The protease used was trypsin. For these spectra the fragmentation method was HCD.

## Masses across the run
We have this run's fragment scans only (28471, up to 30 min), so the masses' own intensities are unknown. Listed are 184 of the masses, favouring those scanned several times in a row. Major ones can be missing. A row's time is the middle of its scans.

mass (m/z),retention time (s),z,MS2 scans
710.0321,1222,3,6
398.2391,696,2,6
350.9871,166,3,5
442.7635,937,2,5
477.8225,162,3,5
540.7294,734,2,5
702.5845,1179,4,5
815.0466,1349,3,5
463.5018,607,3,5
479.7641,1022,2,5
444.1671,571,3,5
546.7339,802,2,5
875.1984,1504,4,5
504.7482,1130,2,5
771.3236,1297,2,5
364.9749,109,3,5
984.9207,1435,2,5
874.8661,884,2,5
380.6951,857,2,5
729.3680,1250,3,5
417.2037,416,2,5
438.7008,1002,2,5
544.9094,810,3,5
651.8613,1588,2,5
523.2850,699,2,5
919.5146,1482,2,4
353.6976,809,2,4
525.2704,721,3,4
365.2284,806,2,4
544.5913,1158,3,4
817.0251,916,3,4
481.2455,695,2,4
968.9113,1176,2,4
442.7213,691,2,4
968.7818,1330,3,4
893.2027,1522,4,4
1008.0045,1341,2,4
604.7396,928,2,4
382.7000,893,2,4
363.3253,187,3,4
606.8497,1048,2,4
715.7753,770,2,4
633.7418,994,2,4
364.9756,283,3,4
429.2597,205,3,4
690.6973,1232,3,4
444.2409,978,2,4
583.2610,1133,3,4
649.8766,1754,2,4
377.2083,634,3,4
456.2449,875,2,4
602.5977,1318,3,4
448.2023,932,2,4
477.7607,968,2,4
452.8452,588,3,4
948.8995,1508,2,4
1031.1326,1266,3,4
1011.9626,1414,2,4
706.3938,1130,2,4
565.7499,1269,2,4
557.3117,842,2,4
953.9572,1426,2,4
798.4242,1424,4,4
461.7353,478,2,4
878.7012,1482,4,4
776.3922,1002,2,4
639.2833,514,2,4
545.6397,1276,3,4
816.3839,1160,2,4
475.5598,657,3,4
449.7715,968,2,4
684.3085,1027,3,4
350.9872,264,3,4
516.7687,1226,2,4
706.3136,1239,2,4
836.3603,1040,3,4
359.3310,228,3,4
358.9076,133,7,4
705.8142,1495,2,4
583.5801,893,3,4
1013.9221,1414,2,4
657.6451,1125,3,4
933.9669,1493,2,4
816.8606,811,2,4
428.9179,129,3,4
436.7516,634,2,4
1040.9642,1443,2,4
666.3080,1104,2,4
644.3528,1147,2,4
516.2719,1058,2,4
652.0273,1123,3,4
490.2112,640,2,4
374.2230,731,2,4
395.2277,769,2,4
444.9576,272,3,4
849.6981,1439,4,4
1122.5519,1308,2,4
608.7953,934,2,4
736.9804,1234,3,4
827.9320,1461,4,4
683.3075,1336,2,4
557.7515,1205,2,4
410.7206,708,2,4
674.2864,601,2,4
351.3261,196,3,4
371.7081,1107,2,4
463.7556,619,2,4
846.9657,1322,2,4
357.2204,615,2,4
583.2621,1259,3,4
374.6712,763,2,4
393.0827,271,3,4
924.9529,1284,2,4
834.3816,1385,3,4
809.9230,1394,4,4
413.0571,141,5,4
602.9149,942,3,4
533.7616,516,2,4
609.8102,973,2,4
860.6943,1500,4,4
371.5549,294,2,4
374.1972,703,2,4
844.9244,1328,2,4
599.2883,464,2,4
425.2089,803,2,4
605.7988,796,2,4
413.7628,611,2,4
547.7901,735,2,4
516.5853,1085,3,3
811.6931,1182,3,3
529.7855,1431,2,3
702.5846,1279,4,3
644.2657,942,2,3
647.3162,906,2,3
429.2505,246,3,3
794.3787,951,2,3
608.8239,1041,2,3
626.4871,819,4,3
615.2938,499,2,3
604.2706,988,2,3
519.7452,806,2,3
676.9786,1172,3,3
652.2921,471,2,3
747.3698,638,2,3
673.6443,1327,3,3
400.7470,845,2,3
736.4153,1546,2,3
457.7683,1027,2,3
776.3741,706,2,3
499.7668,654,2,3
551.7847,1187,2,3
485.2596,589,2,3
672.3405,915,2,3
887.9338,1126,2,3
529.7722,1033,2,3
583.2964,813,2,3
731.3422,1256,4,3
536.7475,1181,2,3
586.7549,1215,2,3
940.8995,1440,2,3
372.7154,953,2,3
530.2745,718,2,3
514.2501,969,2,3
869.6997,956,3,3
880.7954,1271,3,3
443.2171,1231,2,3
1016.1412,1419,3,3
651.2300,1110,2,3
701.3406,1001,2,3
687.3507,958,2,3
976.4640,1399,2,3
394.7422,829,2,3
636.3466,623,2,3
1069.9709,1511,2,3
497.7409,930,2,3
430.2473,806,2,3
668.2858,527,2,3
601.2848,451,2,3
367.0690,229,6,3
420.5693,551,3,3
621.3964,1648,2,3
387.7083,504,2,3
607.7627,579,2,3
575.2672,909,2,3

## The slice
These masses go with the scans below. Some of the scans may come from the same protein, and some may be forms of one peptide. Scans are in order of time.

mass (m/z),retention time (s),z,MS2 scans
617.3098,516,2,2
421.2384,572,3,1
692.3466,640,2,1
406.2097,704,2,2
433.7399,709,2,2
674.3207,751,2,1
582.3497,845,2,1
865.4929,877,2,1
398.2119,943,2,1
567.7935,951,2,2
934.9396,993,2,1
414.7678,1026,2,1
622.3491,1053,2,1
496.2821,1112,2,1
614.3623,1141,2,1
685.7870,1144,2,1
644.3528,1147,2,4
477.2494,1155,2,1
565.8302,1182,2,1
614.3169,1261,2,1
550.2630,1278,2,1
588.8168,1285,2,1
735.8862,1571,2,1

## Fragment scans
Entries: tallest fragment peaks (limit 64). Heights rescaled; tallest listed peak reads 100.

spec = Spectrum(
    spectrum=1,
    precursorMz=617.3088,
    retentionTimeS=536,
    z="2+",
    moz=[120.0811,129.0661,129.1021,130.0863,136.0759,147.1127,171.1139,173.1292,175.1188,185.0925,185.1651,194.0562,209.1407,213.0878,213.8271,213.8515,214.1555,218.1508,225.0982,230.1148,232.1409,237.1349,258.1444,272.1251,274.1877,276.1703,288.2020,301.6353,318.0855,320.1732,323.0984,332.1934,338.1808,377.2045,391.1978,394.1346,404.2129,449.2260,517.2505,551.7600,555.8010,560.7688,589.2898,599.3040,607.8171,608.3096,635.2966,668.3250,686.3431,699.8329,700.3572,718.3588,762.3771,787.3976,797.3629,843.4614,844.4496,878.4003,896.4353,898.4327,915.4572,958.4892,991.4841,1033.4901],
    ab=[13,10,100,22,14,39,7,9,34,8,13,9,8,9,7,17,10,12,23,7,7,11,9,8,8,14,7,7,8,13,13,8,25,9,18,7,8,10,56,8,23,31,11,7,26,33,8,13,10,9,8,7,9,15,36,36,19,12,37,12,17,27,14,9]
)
Proposed sequence: ISHVEYQTEK
Probability correct: 99%
Fragment assignments: 129.1021 y1-H2O; 517.2505 y8(2+); 147.1127 y1; 896.4353 y7; 797.3629 y6; 608.3096 precursor-H2O(2+); 560.7688 y9(2+); 338.1808 b3; 130.0863 y1-NH3; 136.0759 imm(Y); 668.3250 y5; 320.1732 b3-H2O; 1033.4901 y8; 377.2045 y3; 173.1292 a2; 258.1444 y2-H2O; 551.7600 y9-H2O(2+)

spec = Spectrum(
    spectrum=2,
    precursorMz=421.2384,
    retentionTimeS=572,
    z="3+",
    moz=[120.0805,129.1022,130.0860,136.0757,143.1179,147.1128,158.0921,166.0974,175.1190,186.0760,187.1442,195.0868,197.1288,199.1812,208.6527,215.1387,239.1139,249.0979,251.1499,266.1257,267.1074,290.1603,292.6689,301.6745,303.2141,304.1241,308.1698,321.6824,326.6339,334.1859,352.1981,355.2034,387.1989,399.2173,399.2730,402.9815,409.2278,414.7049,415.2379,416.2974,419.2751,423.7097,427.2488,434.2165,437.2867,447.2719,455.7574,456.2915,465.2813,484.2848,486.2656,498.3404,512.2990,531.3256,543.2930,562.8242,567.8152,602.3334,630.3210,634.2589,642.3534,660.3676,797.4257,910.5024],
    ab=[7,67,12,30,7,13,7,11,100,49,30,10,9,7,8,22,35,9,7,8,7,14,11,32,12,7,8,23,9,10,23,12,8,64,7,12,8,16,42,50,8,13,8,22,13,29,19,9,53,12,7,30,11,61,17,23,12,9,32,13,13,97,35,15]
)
Proposed sequence: HTLLHEDLKR
Probability correct: 99%
Fragment assignments: 175.1190 y1; 660.3676 y5; 399.2173 y6(2+); 531.3256 y4; 465.2813 b4; 416.2974 y3; 415.2379 precursor-H2O(3+); 239.1139 b2; 797.4257 y6; 301.6745 b5(2+); 187.1442 int TL-CO; 447.2719 b4-H2O; 562.8242 y9(2+); 321.6824 y5-H2O(2+); 352.1981 b3; 215.1387 int TL; 455.7574 y7(2+); 414.7049 b7-H2O(2+); 910.5024 y7; 437.2867 a4; 423.7097 b7(2+); 642.3534 y5-H2O; 303.2141 y2; 512.2990 y8(2+); 292.6689 b5-H2O(2+); 334.1859 b3-H2O; 249.0979 int HE-H2O; 197.1288 int TL-H2O; 208.6527 y3(2+); 399.2730 y3-NH3; 251.1499 int LH; 158.0921 y1-NH3; 267.1074 int HE

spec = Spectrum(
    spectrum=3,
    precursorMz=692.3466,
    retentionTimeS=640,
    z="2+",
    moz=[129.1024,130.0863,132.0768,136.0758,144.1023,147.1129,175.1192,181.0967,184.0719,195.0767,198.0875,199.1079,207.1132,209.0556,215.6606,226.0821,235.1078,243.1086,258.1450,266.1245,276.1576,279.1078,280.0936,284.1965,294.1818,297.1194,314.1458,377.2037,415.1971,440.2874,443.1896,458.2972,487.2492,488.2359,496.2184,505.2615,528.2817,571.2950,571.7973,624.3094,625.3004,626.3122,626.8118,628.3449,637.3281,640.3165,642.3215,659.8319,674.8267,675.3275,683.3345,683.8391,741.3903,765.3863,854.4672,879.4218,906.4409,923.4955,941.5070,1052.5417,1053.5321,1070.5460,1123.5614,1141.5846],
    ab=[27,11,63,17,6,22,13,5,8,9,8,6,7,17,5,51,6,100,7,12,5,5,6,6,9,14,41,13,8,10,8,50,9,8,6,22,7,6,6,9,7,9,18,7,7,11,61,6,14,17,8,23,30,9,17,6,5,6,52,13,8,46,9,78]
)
Proposed sequence: NQAESLVHQTEK
Probability correct: 99%
Fragment assignments: 243.1086 b2; 1141.5846 y10; 642.3215 y5; 941.5070 y8; 226.0821 b2-NH3; 1070.5460 y9; 314.1458 b3; 741.3903 y6; 129.1024 y1-H2O; 683.8391 precursor-NH3(2+); 147.1129 y1; 505.2615 y4; 626.8118 y11-NH3(2+); 854.4672 y7; 297.1194 b3-NH3; 377.2037 y3; 1052.5417 y9-H2O; 266.1245 int HQ; 130.0863 y1-NH3; 626.3122 y11-H2O(2+); 1123.5614 y10-H2O; 487.2492 y4-H2O; 624.3094 y5-H2O; 1053.5321 y9-NH3; 488.2359 y4-NH3; 683.3345 precursor-H2O(2+); 443.1896 b4; 258.1450 y2-H2O; 625.3004 b6-H2O; 879.4218 b8; 496.2184 int HQTE; 571.7973 y10(2+)+i; 923.4955 y8-H2O; 571.2950 y10(2+); 276.1576 y2

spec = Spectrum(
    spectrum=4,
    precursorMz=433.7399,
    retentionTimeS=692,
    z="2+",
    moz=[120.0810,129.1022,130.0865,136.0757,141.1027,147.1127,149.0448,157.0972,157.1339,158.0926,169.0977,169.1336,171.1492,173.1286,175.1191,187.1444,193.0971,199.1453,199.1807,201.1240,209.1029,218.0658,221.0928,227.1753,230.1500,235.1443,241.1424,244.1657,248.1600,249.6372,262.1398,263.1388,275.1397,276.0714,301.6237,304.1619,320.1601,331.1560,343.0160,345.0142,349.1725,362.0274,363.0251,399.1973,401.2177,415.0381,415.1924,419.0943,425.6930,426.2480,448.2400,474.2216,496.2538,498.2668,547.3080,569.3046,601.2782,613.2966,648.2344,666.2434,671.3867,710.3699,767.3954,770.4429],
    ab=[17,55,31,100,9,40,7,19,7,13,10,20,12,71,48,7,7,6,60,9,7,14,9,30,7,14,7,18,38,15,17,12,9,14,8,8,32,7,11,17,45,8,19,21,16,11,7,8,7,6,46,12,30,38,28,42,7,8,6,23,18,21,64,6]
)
Proposed sequence: VGYVVSDK
Probability correct: 90%
Fragment assignments: 136.0757 imm(Y); 767.3954 y7; 129.1022 a2; 448.2400 y4; 349.1725 y3; 147.1127 y1; 320.1601 b3; 130.0865 y1-NH3; 547.3080 y5; 710.3699 y6; 157.0972 b2; 262.1398 y2; 401.2177 b4-H2O

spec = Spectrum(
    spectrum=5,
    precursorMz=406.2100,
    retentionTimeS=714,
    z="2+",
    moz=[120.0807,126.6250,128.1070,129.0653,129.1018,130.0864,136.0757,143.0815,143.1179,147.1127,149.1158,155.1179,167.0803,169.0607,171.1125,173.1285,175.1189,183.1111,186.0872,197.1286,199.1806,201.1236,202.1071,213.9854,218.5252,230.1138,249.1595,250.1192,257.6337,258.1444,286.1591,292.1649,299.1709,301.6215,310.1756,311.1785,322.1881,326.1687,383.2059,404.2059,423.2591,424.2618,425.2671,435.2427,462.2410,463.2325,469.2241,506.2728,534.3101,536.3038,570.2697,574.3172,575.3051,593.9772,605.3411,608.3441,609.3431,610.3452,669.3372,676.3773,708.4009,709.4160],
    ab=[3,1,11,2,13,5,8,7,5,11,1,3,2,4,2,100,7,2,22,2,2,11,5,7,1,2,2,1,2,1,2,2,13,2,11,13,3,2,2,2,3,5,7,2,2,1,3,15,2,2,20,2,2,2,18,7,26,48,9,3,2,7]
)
Proposed sequence: AAVTM(ox)FR
Probability correct: 90%
Fragment assignments: 570.2697 y4; 605.3411 y5-CH4SO; 506.2728 y4-CH4SO; 669.3372 y5; 143.0815 b2; 175.1189 y1; 120.0807 imm(F); 322.1881 y2; 469.2241 y3; 676.3773 y6-CH4SO; 326.1687 y5-H2O(2+)

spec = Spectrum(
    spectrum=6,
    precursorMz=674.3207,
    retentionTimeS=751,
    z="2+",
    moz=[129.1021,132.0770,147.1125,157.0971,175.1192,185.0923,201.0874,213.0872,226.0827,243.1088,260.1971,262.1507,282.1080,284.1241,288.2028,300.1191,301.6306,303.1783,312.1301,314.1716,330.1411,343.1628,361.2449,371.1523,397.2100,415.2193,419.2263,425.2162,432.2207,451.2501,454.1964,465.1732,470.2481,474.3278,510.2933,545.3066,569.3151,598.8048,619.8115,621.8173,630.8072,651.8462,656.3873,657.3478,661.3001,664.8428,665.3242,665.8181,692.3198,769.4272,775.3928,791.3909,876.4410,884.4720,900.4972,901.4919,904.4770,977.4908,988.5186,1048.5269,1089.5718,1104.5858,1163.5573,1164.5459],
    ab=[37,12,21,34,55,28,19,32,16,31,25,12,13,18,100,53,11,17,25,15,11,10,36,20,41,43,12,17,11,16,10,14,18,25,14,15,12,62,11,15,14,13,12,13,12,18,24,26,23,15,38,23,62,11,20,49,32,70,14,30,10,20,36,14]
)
Proposed sequence: SPDATTTELEGAR
Probability correct: 99%
Fragment assignments: 977.4908 y9; 876.4410 y8; 175.1192 y1; 300.1191 b3; 775.3928 y7; 1163.5573 y11; 157.0971 a2; 1048.5269 y10; 185.0923 b2; 665.3242 precursor-H2O(2+); 371.1523 b4; 284.1241 int PDA; 303.1783 y3; 545.3066 y5; 630.8072 y12(2+); 282.1080 b3-H2O; 432.2207 y4; 454.1964 b5-H2O; 343.1628 a4

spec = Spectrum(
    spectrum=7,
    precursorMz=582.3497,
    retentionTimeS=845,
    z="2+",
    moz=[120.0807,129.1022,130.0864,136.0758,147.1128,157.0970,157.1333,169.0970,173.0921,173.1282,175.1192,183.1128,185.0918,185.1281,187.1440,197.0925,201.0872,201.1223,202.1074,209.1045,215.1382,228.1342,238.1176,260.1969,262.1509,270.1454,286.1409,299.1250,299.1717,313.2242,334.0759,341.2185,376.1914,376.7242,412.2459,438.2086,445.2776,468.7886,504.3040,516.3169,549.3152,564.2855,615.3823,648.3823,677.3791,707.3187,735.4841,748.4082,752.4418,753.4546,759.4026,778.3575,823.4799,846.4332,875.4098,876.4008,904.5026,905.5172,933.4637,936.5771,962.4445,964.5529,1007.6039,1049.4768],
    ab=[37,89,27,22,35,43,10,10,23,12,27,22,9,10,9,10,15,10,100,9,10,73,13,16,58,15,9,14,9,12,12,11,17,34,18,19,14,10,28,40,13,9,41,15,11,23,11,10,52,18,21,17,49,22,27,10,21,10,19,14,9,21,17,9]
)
Proposed sequence: GVALAHVAGQIK
Probability correct: 99%
Fragment assignments: 129.1022 a2; 228.1342 b3; 752.4418 y7; 823.4799 y8; 157.0970 b2; 615.3823 y6; 516.3169 y5; 147.1128 y1; 376.7242 y7(2+); 504.3040 y10(2+); 130.0864 y1-NH3; 904.5026 b10; 412.2459 y8(2+); 1007.6039 y10; 260.1969 y2; 648.3823 b7; 445.2776 y4; 549.3152 b6; 313.2242 a4; 341.2185 b4; 185.1281 int AL; 468.7886 y9(2+); 157.1333 int AL-CO; 299.1717 int GQI; 209.1045 int AH

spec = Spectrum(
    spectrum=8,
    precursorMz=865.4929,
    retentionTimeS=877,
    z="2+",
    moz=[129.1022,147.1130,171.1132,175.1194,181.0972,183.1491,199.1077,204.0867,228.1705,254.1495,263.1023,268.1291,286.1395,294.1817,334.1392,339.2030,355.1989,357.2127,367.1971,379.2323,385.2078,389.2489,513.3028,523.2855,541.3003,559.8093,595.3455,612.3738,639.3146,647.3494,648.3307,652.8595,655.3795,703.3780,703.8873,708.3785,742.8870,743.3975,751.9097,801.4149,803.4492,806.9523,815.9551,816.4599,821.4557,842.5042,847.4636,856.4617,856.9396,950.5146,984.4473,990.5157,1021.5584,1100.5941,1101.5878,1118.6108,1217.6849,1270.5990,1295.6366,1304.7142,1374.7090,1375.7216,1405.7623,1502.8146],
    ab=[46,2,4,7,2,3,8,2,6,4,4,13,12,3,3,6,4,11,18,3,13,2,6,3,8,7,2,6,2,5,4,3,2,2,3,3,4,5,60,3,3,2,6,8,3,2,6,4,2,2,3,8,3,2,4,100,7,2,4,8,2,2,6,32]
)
Proposed sequence: VKPTSVPAFRPGAQFK
Probability correct: 99%
Fragment assignments: 1118.6108 y10; 751.9097 y14(2+); 129.1022 y1-H2O; 1502.8146 y14; 385.2078 int PTSV; 268.1291 int PTS-H2O; 286.1395 int PTS; 1304.7142 y12; 816.4599 y15(2+)+i; 199.1077 int PT; 559.8093 y10(2+); 1217.6849 y11; 815.9551 y15(2+); 1405.7623 y13; 513.3028 b5; 612.3738 b6; 228.1705 b2; 647.3494 y6; 743.3975 y14-NH3(2+); 1101.5878 y10-NH3; 171.1132 int PT-CO; 355.1989 int SVPA; 652.8595 y12(2+); 294.1817 y2; 803.4492 y7; 1021.5584 y9; 147.1130 y1; 950.5146 y8; 806.9523 y15-H2O(2+); 595.3455 b6-NH3; 181.0972 int PT-H2O; 703.3780 y13(2+)

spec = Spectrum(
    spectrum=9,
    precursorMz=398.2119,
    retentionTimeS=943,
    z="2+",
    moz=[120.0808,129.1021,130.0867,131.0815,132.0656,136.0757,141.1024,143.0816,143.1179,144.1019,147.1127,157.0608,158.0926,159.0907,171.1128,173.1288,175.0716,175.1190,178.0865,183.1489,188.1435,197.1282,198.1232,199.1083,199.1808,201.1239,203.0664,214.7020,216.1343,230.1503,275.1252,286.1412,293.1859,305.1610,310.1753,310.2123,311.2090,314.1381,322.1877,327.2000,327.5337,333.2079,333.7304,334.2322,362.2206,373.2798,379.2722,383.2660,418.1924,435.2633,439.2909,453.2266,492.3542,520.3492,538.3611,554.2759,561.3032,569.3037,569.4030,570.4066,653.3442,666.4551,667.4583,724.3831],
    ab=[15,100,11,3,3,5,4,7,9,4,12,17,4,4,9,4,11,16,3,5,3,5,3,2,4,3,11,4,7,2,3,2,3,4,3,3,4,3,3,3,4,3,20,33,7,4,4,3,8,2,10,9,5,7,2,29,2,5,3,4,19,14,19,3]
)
Relative to scan 5, this peptide measures about 16.00 Da lighter. Recurring here: that scan's b2, y1 and y2. Shifted by that mass: that scan's y3 to 453.2266, y4 to 554.2759, y5 to 653.3442.
Proposed sequence: AAVTMFR
Probability correct: 99%
Fragment assignments: 554.2759 y4; 653.3442 y5; 175.1190 y1; 120.0808 imm(F); 453.2266 y3; 143.0816 b2; 305.1610 y2-NH3; 158.0926 y1-NH3; 724.3831 y6; 322.1877 y2

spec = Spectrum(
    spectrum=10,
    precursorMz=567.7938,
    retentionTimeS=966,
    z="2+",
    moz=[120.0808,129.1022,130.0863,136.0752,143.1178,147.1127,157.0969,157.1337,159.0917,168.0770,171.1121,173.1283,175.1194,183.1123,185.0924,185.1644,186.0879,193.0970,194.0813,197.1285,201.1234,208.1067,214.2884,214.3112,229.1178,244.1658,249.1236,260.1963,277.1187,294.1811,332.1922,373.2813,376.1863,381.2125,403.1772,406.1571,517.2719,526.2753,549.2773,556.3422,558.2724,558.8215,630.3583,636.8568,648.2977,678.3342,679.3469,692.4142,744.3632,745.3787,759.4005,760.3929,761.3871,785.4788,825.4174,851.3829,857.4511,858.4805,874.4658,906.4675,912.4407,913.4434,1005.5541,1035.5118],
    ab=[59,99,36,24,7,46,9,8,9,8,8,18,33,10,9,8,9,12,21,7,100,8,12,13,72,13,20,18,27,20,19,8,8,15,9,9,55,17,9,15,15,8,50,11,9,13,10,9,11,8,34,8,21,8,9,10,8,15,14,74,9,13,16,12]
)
Proposed sequence: VEFEIGQGQK
Probability correct: 99%
Fragment assignments: 201.1234 a2; 129.1022 y1-H2O; 906.4675 y8; 229.1178 b2; 120.0808 imm(F); 517.2719 y5; 630.3583 y6; 147.1127 y1; 130.0863 y1-NH3; 759.4005 y7; 277.1187 int EF; 249.1236 int EF-CO; 332.1922 y3; 1035.5118 y9; 186.0879 int GQ; 376.1863 b3; 171.1121 int IG; 143.1178 int IG-CO
Probably mixed in: KFENEIILK, 2+, precursor 567.33. Ions: 260.1963 y2; 373.2813 y3; 648.2977 b5; 761.3871 b6; 874.4658 b7; 1005.5541 y8

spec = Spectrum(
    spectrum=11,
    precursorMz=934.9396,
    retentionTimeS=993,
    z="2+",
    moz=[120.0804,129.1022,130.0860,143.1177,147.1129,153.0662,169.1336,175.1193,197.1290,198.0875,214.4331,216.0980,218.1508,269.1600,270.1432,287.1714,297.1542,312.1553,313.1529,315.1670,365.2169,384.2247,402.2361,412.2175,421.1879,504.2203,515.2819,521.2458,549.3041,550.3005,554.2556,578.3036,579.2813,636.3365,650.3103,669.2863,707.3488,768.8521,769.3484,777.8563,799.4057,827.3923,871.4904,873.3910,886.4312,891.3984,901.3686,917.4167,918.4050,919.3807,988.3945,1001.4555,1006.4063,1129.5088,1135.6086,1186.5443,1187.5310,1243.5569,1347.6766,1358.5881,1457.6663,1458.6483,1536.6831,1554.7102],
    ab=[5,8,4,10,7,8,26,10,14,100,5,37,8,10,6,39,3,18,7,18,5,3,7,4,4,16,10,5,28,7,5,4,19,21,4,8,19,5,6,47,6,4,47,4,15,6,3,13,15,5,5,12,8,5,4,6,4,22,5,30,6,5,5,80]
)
Proposed sequence: GSAVPVDGGQDSYSPSFAK
Probability correct: 99%
Fragment assignments: 198.0875 b3-H2O; 1554.7102 y15; 777.8563 y15(2+); 287.1714 a4; 216.0980 b3; 1358.5881 y13; 549.3041 y5; 169.1336 int VP-CO; 1243.5569 y12; 636.3365 y6; 312.1553 int PVD; 315.1670 b4; 886.4312 y8; 197.1290 int VP; 1001.4555 y9; 129.1022 y1-H2O; 218.1508 y2; 147.1129 y1; 1186.5443 y11; 769.3484 y15-NH3(2+); 799.4057 y7; 1457.6663 y14; 1536.6831 y15-H2O; 554.2556 int PVDGGQ; 120.0804 imm(F); 1129.5088 y10; 365.2169 y3; 768.8521 y15-H2O(2+); 130.0860 y1-NH3; 412.2175 b5; 827.3923 y16(2+); 384.2247 a5; 297.1542 b4-H2O

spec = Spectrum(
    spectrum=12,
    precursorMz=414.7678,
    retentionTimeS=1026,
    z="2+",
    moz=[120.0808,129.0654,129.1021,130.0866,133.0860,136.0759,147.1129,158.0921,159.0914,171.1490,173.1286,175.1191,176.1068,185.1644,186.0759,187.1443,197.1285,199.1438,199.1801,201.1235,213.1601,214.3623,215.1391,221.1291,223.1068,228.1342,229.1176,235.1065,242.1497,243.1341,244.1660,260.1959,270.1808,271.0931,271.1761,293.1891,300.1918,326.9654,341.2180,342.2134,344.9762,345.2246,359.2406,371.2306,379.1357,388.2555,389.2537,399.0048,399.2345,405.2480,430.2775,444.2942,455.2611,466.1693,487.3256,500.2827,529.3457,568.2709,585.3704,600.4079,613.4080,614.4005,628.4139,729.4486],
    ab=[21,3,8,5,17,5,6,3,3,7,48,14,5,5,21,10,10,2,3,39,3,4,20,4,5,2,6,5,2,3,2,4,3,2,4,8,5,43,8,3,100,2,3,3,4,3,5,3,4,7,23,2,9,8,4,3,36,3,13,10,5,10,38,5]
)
Proposed sequence: SLVVAAIR
Probability correct: 80%
Fragment assignments: 173.1286 a2; 201.1235 b2; 628.4139 y6; 529.3457 y5; 430.2775 y4; 175.1191 y1; 341.2180 int VVAA; 300.1918 b3; 271.1761 y2-NH3; 342.2134 y3-NH3; 359.2406 y3; 270.1808 int VVA; 158.0921 y1-NH3; 242.1497 int VAA

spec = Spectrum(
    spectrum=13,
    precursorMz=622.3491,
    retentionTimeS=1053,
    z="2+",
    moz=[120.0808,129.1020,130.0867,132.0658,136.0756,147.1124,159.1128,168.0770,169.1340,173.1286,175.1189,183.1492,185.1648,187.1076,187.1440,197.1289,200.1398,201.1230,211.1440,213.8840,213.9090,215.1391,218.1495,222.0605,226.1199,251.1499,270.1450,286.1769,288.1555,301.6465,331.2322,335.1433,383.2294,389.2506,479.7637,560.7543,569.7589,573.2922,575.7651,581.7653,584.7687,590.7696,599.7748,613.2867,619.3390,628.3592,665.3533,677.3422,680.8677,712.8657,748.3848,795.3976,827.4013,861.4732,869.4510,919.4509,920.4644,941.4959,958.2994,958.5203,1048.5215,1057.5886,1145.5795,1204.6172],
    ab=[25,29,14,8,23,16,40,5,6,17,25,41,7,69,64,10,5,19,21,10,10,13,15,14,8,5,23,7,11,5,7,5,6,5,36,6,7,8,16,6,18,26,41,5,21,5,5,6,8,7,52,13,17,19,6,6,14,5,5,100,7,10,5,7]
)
Proposed sequence: SVVPIETETIR
Probability correct: 99%
Fragment assignments: 958.5203 y8; 187.1076 b2; 748.3848 y6; 159.1128 a2; 479.7637 y8(2+); 175.1189 y1; 619.3390 y5; 861.4732 y7; 1057.5886 y9; 286.1769 b3; 383.2294 b4; 941.4959 y8-NH3; 389.2506 y3

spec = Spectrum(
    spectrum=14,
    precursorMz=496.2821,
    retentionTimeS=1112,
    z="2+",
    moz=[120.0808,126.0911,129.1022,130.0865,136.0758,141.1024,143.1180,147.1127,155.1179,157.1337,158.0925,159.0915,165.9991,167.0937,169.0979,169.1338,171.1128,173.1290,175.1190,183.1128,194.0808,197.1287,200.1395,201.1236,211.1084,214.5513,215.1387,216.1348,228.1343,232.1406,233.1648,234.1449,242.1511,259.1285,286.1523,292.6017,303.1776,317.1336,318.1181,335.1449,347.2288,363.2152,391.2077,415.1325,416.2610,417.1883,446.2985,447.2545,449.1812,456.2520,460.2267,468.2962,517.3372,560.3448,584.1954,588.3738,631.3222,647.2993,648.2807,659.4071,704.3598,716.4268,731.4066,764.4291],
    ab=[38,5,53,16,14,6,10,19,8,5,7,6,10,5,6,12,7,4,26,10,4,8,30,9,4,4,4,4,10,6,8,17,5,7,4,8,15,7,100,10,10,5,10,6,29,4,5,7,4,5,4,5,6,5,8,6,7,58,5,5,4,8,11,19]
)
Proposed sequence: NLGFISAAAK
Probability correct: 90%
Fragment assignments: 129.1022 y1-H2O; 120.0808 imm(F); 200.1395 a2; 764.4291 y8; 147.1127 y1; 130.0865 y1-NH3; 228.1343 b2; 201.1236 y2-NH3; 447.2545 y5; 560.3448 y6; 211.1084 b2-NH3

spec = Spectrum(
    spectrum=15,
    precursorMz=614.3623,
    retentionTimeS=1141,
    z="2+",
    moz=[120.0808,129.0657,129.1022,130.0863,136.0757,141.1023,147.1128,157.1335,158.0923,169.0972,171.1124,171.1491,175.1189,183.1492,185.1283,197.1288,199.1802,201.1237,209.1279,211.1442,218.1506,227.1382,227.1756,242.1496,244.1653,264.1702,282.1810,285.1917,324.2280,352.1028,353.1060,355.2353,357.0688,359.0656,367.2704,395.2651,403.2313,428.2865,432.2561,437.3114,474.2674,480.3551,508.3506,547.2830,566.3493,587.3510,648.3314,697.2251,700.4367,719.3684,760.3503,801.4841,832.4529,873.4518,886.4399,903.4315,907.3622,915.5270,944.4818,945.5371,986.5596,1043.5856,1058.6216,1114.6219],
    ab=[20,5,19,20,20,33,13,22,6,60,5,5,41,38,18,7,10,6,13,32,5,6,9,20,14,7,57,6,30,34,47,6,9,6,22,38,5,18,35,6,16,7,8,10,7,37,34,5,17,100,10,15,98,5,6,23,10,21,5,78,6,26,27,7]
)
Proposed sequence: LAGANTIIAIDR
Probability correct: 90%
Fragment assignments: 175.1189 y1; 587.3510 y5; 1043.5856 y10; 157.1335 a2; 915.5270 y8; 242.1496 b3; 185.1283 b2; 700.4367 y6; 474.2674 y4; 801.4841 y7; 1114.6219 y11; 986.5596 y9; 158.0923 y1-NH3; 403.2313 y3
Probably mixed in: APILIATDVASR, 2+, precursor 613.86. Ions: 169.0972 b2; 282.1810 b3; 395.2651 b4; 432.2561 y4; 508.3506 b5; 547.2830 y5; 648.3314 y6; 719.3684 y7; 832.4529 y8; 945.5371 y9; 1058.6216 y10

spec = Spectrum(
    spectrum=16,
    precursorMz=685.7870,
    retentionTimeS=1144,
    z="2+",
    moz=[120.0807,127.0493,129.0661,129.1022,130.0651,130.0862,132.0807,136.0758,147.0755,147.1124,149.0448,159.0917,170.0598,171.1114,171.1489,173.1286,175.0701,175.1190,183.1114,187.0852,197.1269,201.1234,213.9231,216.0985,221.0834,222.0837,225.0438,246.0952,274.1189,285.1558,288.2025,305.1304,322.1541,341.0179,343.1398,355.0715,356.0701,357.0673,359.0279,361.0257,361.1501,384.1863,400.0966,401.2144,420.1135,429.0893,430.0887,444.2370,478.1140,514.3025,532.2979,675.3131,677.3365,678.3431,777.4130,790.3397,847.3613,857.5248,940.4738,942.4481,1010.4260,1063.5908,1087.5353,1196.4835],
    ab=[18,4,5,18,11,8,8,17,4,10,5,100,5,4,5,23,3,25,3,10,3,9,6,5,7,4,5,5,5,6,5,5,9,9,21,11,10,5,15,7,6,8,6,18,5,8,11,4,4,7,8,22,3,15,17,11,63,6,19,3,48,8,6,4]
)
Proposed sequence: SSWYGDC[+58.0055]LPER
Probability correct: 90%
Fragment assignments: 159.0917 imm(W); 847.3613 y7; 1010.4260 y8; 175.1190 y1; 675.3131 y5; 343.1398 b3-H2O; 401.2144 y3; 136.0758 imm(Y); 790.3397 y6; 384.1863 y3-NH3; 514.3025 y4; 361.1501 b3; 274.1189 int SW; 147.0755 a2; 175.0701 b2

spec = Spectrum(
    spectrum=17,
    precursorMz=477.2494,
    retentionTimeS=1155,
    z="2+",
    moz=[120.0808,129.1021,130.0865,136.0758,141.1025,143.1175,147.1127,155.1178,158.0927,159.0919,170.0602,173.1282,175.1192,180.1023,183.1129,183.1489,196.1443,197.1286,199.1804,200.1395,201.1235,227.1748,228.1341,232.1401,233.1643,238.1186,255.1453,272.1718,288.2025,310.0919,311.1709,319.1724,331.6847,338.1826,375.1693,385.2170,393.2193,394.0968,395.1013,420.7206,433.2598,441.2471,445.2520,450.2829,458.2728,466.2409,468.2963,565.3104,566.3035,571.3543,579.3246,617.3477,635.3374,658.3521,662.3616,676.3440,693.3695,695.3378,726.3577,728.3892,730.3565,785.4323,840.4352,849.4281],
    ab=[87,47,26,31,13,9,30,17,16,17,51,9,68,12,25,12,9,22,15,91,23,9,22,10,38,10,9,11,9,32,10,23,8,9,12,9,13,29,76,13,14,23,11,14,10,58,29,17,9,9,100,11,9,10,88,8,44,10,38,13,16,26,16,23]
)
Proposed sequence: NLM(ox)LFSGR
Probability correct: 99%
Fragment assignments: 579.3246 y5; 200.1395 a2; 662.3616 y6-CH4SO; 120.0808 imm(F); 175.1192 y1; 466.2409 y4; 726.3577 y6; 319.1724 y3; 228.1341 b2; 158.0927 y1-NH3; 375.1693 b3; 232.1401 y2; 311.1709 b3-CH4SO; 658.3521 b6-CH4SO

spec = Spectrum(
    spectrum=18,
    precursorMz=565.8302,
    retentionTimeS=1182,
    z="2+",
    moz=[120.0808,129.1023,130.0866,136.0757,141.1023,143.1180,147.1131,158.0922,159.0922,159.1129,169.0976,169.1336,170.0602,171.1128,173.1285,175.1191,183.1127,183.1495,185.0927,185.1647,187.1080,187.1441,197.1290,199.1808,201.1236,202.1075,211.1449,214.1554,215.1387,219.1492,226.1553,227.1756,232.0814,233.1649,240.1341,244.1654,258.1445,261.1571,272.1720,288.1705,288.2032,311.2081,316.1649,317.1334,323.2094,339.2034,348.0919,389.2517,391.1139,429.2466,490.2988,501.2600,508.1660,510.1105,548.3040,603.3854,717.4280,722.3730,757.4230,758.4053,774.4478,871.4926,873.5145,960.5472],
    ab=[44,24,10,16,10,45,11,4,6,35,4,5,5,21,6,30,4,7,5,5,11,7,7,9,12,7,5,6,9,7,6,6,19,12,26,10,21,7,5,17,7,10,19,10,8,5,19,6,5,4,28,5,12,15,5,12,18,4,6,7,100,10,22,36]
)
Proposed sequence: GLSVGNITTLR
Probability correct: 99%
Fragment assignments: 774.4478 y7; 143.1180 a2; 960.5472 y9; 159.1129 int SV-CO; 175.1191 y1; 490.2988 y4; 240.1341 b3-H2O; 873.5145 y8; 258.1445 b3; 171.1128 b2; 717.4280 y6; 201.1236 int LS; 603.3854 y5; 187.1080 int SV; 215.1387 int IT; 288.2032 y2; 187.1441 int IT-CO; 197.1290 int IT-H2O; 757.4230 y7-NH3; 389.2517 y3; 173.1285 int LS-CO; 339.2034 b4-H2O; 169.0976 int SV-H2O; 183.1127 int LS-H2O; 158.0922 y1-NH3

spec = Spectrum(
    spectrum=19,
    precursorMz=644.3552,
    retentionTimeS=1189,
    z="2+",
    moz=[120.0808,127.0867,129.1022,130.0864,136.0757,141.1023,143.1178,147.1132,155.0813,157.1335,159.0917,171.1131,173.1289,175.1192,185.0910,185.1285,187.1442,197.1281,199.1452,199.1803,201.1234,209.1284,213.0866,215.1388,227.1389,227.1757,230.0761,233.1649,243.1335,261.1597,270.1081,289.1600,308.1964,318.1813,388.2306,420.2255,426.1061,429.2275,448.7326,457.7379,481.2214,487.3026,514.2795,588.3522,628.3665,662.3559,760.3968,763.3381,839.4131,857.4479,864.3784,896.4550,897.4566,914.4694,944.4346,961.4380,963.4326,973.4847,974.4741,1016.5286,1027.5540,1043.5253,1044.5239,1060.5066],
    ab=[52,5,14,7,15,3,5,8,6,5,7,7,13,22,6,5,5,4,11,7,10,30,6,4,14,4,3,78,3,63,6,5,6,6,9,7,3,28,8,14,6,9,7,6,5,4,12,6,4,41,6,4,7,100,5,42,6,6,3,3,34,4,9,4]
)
Proposed sequence: FLIGPDGTVVNR
Probability correct: 99%
Fragment assignments: 914.4694 y9; 233.1649 a2; 261.1597 b2; 120.0808 imm(F); 857.4479 y8; 1027.5540 y10; 429.2275 y8(2+); 175.1192 y1; 457.7379 y9(2+); 173.1289 int TV-CO; 760.3968 y7; 199.1452 int VV; 201.1234 int TV; 487.3026 y4; 388.2306 y3; 448.7326 y9-H2O(2+); 199.1803 int LI-CO; 171.1131 int IG; 514.2795 y10(2+); 420.2255 y8-H2O(2+); 213.0866 int PD; 588.3522 y5; 185.0910 int PD-CO; 155.0813 int GP; 270.1081 int GPD; 127.0867 int GP-CO; 289.1600 y2; 143.1178 int IG-CO; 227.1757 int LI; 896.4550 y9-H2O

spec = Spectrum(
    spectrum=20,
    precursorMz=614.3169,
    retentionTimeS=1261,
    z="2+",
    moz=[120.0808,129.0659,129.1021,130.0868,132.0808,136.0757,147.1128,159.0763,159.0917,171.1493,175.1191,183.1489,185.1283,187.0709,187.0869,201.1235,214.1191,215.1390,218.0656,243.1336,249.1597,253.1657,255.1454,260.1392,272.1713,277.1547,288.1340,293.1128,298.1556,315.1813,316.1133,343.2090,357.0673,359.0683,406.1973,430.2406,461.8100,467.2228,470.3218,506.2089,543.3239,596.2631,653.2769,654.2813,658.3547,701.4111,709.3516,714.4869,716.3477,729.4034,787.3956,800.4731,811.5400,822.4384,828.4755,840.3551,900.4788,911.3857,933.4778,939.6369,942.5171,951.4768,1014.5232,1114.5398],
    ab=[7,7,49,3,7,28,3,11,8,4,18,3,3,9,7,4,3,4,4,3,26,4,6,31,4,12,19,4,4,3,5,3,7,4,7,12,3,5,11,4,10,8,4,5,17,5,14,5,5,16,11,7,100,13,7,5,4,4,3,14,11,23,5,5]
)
Proposed sequence: LYEILEYER
Probability correct: 99%
Fragment assignments: 136.0757 imm(Y); 249.1597 a2; 951.4768 y7; 175.1191 y1; 709.3516 y5; 822.4384 y6; 277.1547 b2; 596.2631 y4; 406.1973 b3; 467.2228 y3; 1114.5398 y8

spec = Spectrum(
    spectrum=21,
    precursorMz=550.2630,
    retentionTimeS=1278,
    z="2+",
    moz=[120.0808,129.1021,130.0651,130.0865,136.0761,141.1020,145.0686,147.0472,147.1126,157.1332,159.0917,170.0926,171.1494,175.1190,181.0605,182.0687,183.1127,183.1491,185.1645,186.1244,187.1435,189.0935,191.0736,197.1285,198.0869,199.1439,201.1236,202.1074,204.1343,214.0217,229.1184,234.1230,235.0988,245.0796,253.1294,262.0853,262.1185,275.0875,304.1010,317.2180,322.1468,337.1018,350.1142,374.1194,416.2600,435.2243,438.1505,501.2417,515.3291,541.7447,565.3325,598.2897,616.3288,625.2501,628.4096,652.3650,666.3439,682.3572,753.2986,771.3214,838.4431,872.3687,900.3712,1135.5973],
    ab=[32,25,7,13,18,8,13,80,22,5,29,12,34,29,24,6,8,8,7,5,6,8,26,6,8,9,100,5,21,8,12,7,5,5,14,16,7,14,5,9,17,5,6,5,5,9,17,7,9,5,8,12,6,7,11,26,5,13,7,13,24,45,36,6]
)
Proposed sequence: NM(ox)WSTFLGK
Probability correct: 85%
Fragment assignments: 120.0808 imm(F); 159.0917 imm(W); 652.3650 y6; 129.1021 y1-H2O; 838.4431 y7; 147.1126 y1; 204.1343 y2; 262.0853 b2; 130.0865 y1-NH3; 317.2180 y3; 198.0869 b2-CH4SO; 565.3325 y5; 186.1244 y2-H2O

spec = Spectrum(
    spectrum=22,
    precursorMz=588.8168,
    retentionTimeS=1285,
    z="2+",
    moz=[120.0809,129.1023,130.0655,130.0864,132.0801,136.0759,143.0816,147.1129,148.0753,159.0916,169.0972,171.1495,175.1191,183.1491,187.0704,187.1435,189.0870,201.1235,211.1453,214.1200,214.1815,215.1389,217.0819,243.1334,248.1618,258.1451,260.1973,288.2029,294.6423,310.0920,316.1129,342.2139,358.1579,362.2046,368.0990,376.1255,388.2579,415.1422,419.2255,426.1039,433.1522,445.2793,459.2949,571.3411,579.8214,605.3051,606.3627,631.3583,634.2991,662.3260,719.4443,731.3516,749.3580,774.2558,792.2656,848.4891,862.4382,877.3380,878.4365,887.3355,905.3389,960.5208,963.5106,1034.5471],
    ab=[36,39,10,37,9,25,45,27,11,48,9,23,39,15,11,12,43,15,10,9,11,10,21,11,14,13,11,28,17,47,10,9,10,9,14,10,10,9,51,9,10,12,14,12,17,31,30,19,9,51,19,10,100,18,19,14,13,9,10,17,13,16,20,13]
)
Proposed sequence: AAADELFAQIK
Probability correct: 99%
Fragment assignments: 143.0816 b2; 129.1023 y1-H2O; 130.0864 y1-NH3; 120.0809 imm(F); 606.3627 y5; 147.1129 y1; 963.5106 y8; 719.4443 y6; 579.8214 precursor-H2O(2+); 459.2949 y4; 848.4891 y7; 1034.5471 y9; 260.1973 y2; 316.1129 int ADE; 388.2579 y3; 214.1200 b3

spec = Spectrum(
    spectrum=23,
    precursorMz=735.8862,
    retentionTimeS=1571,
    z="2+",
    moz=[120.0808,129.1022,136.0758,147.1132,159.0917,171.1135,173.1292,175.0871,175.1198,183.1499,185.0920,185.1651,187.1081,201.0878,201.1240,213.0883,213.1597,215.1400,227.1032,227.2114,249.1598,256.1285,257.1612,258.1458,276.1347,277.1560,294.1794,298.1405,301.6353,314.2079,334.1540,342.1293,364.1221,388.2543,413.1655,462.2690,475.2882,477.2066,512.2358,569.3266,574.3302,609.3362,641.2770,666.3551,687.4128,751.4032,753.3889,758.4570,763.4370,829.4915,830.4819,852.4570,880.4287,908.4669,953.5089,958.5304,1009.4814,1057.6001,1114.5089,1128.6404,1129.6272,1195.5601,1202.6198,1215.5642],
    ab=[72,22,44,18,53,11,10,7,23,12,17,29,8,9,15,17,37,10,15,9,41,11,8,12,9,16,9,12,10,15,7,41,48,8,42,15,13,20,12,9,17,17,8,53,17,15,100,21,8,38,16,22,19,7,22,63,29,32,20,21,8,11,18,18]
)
Proposed sequence: DPEAVEAALANLTR selected as M+1
Probability correct: 99%
Fragment assignments: 958.5304 y9; 413.1655 b4; 342.1293 b3; 829.4915 y8; 1057.6001 y10; 175.1198 y1; 1128.6404 y11; 758.4570 y7; 687.4128 y6; 574.3302 y5; 213.0883 b2; 185.0920 a2; 512.2358 b5; 298.1405 int PEA; 641.2770 b6

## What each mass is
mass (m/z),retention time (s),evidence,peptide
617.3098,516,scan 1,ISHVEYQTEK
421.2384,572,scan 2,HTLLHEDLKR
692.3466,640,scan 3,NQAESLVHQTEK
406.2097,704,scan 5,AAVTM(ox)FR
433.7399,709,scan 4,VGYVVSDK
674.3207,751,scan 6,SPDATTTELEGAR
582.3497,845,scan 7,GVALAHVAGQIK
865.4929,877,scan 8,VKPTSVPAFRPGAQFK
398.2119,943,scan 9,AAVTMFR
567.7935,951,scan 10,VEFEIGQGQK
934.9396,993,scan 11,GSAVPVDGGQDSYSPSFAK
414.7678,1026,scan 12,SLVVAAIR (uncertain)
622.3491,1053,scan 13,SVVPIETETIR
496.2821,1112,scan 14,NLGFISAAAK
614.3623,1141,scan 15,LAGANTIIAIDR
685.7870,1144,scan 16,SSWYGDC[+58.0055]LPER
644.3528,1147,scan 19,FLIGPDGTVVNR
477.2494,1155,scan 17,NLM(ox)LFSGR
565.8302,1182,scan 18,GLSVGNITTLR
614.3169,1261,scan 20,LYEILEYER
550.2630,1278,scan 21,NM(ox)WSTFLGK
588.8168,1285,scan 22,AAADELFAQIK
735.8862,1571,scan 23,DPEAVEAALANLTR selected as M+1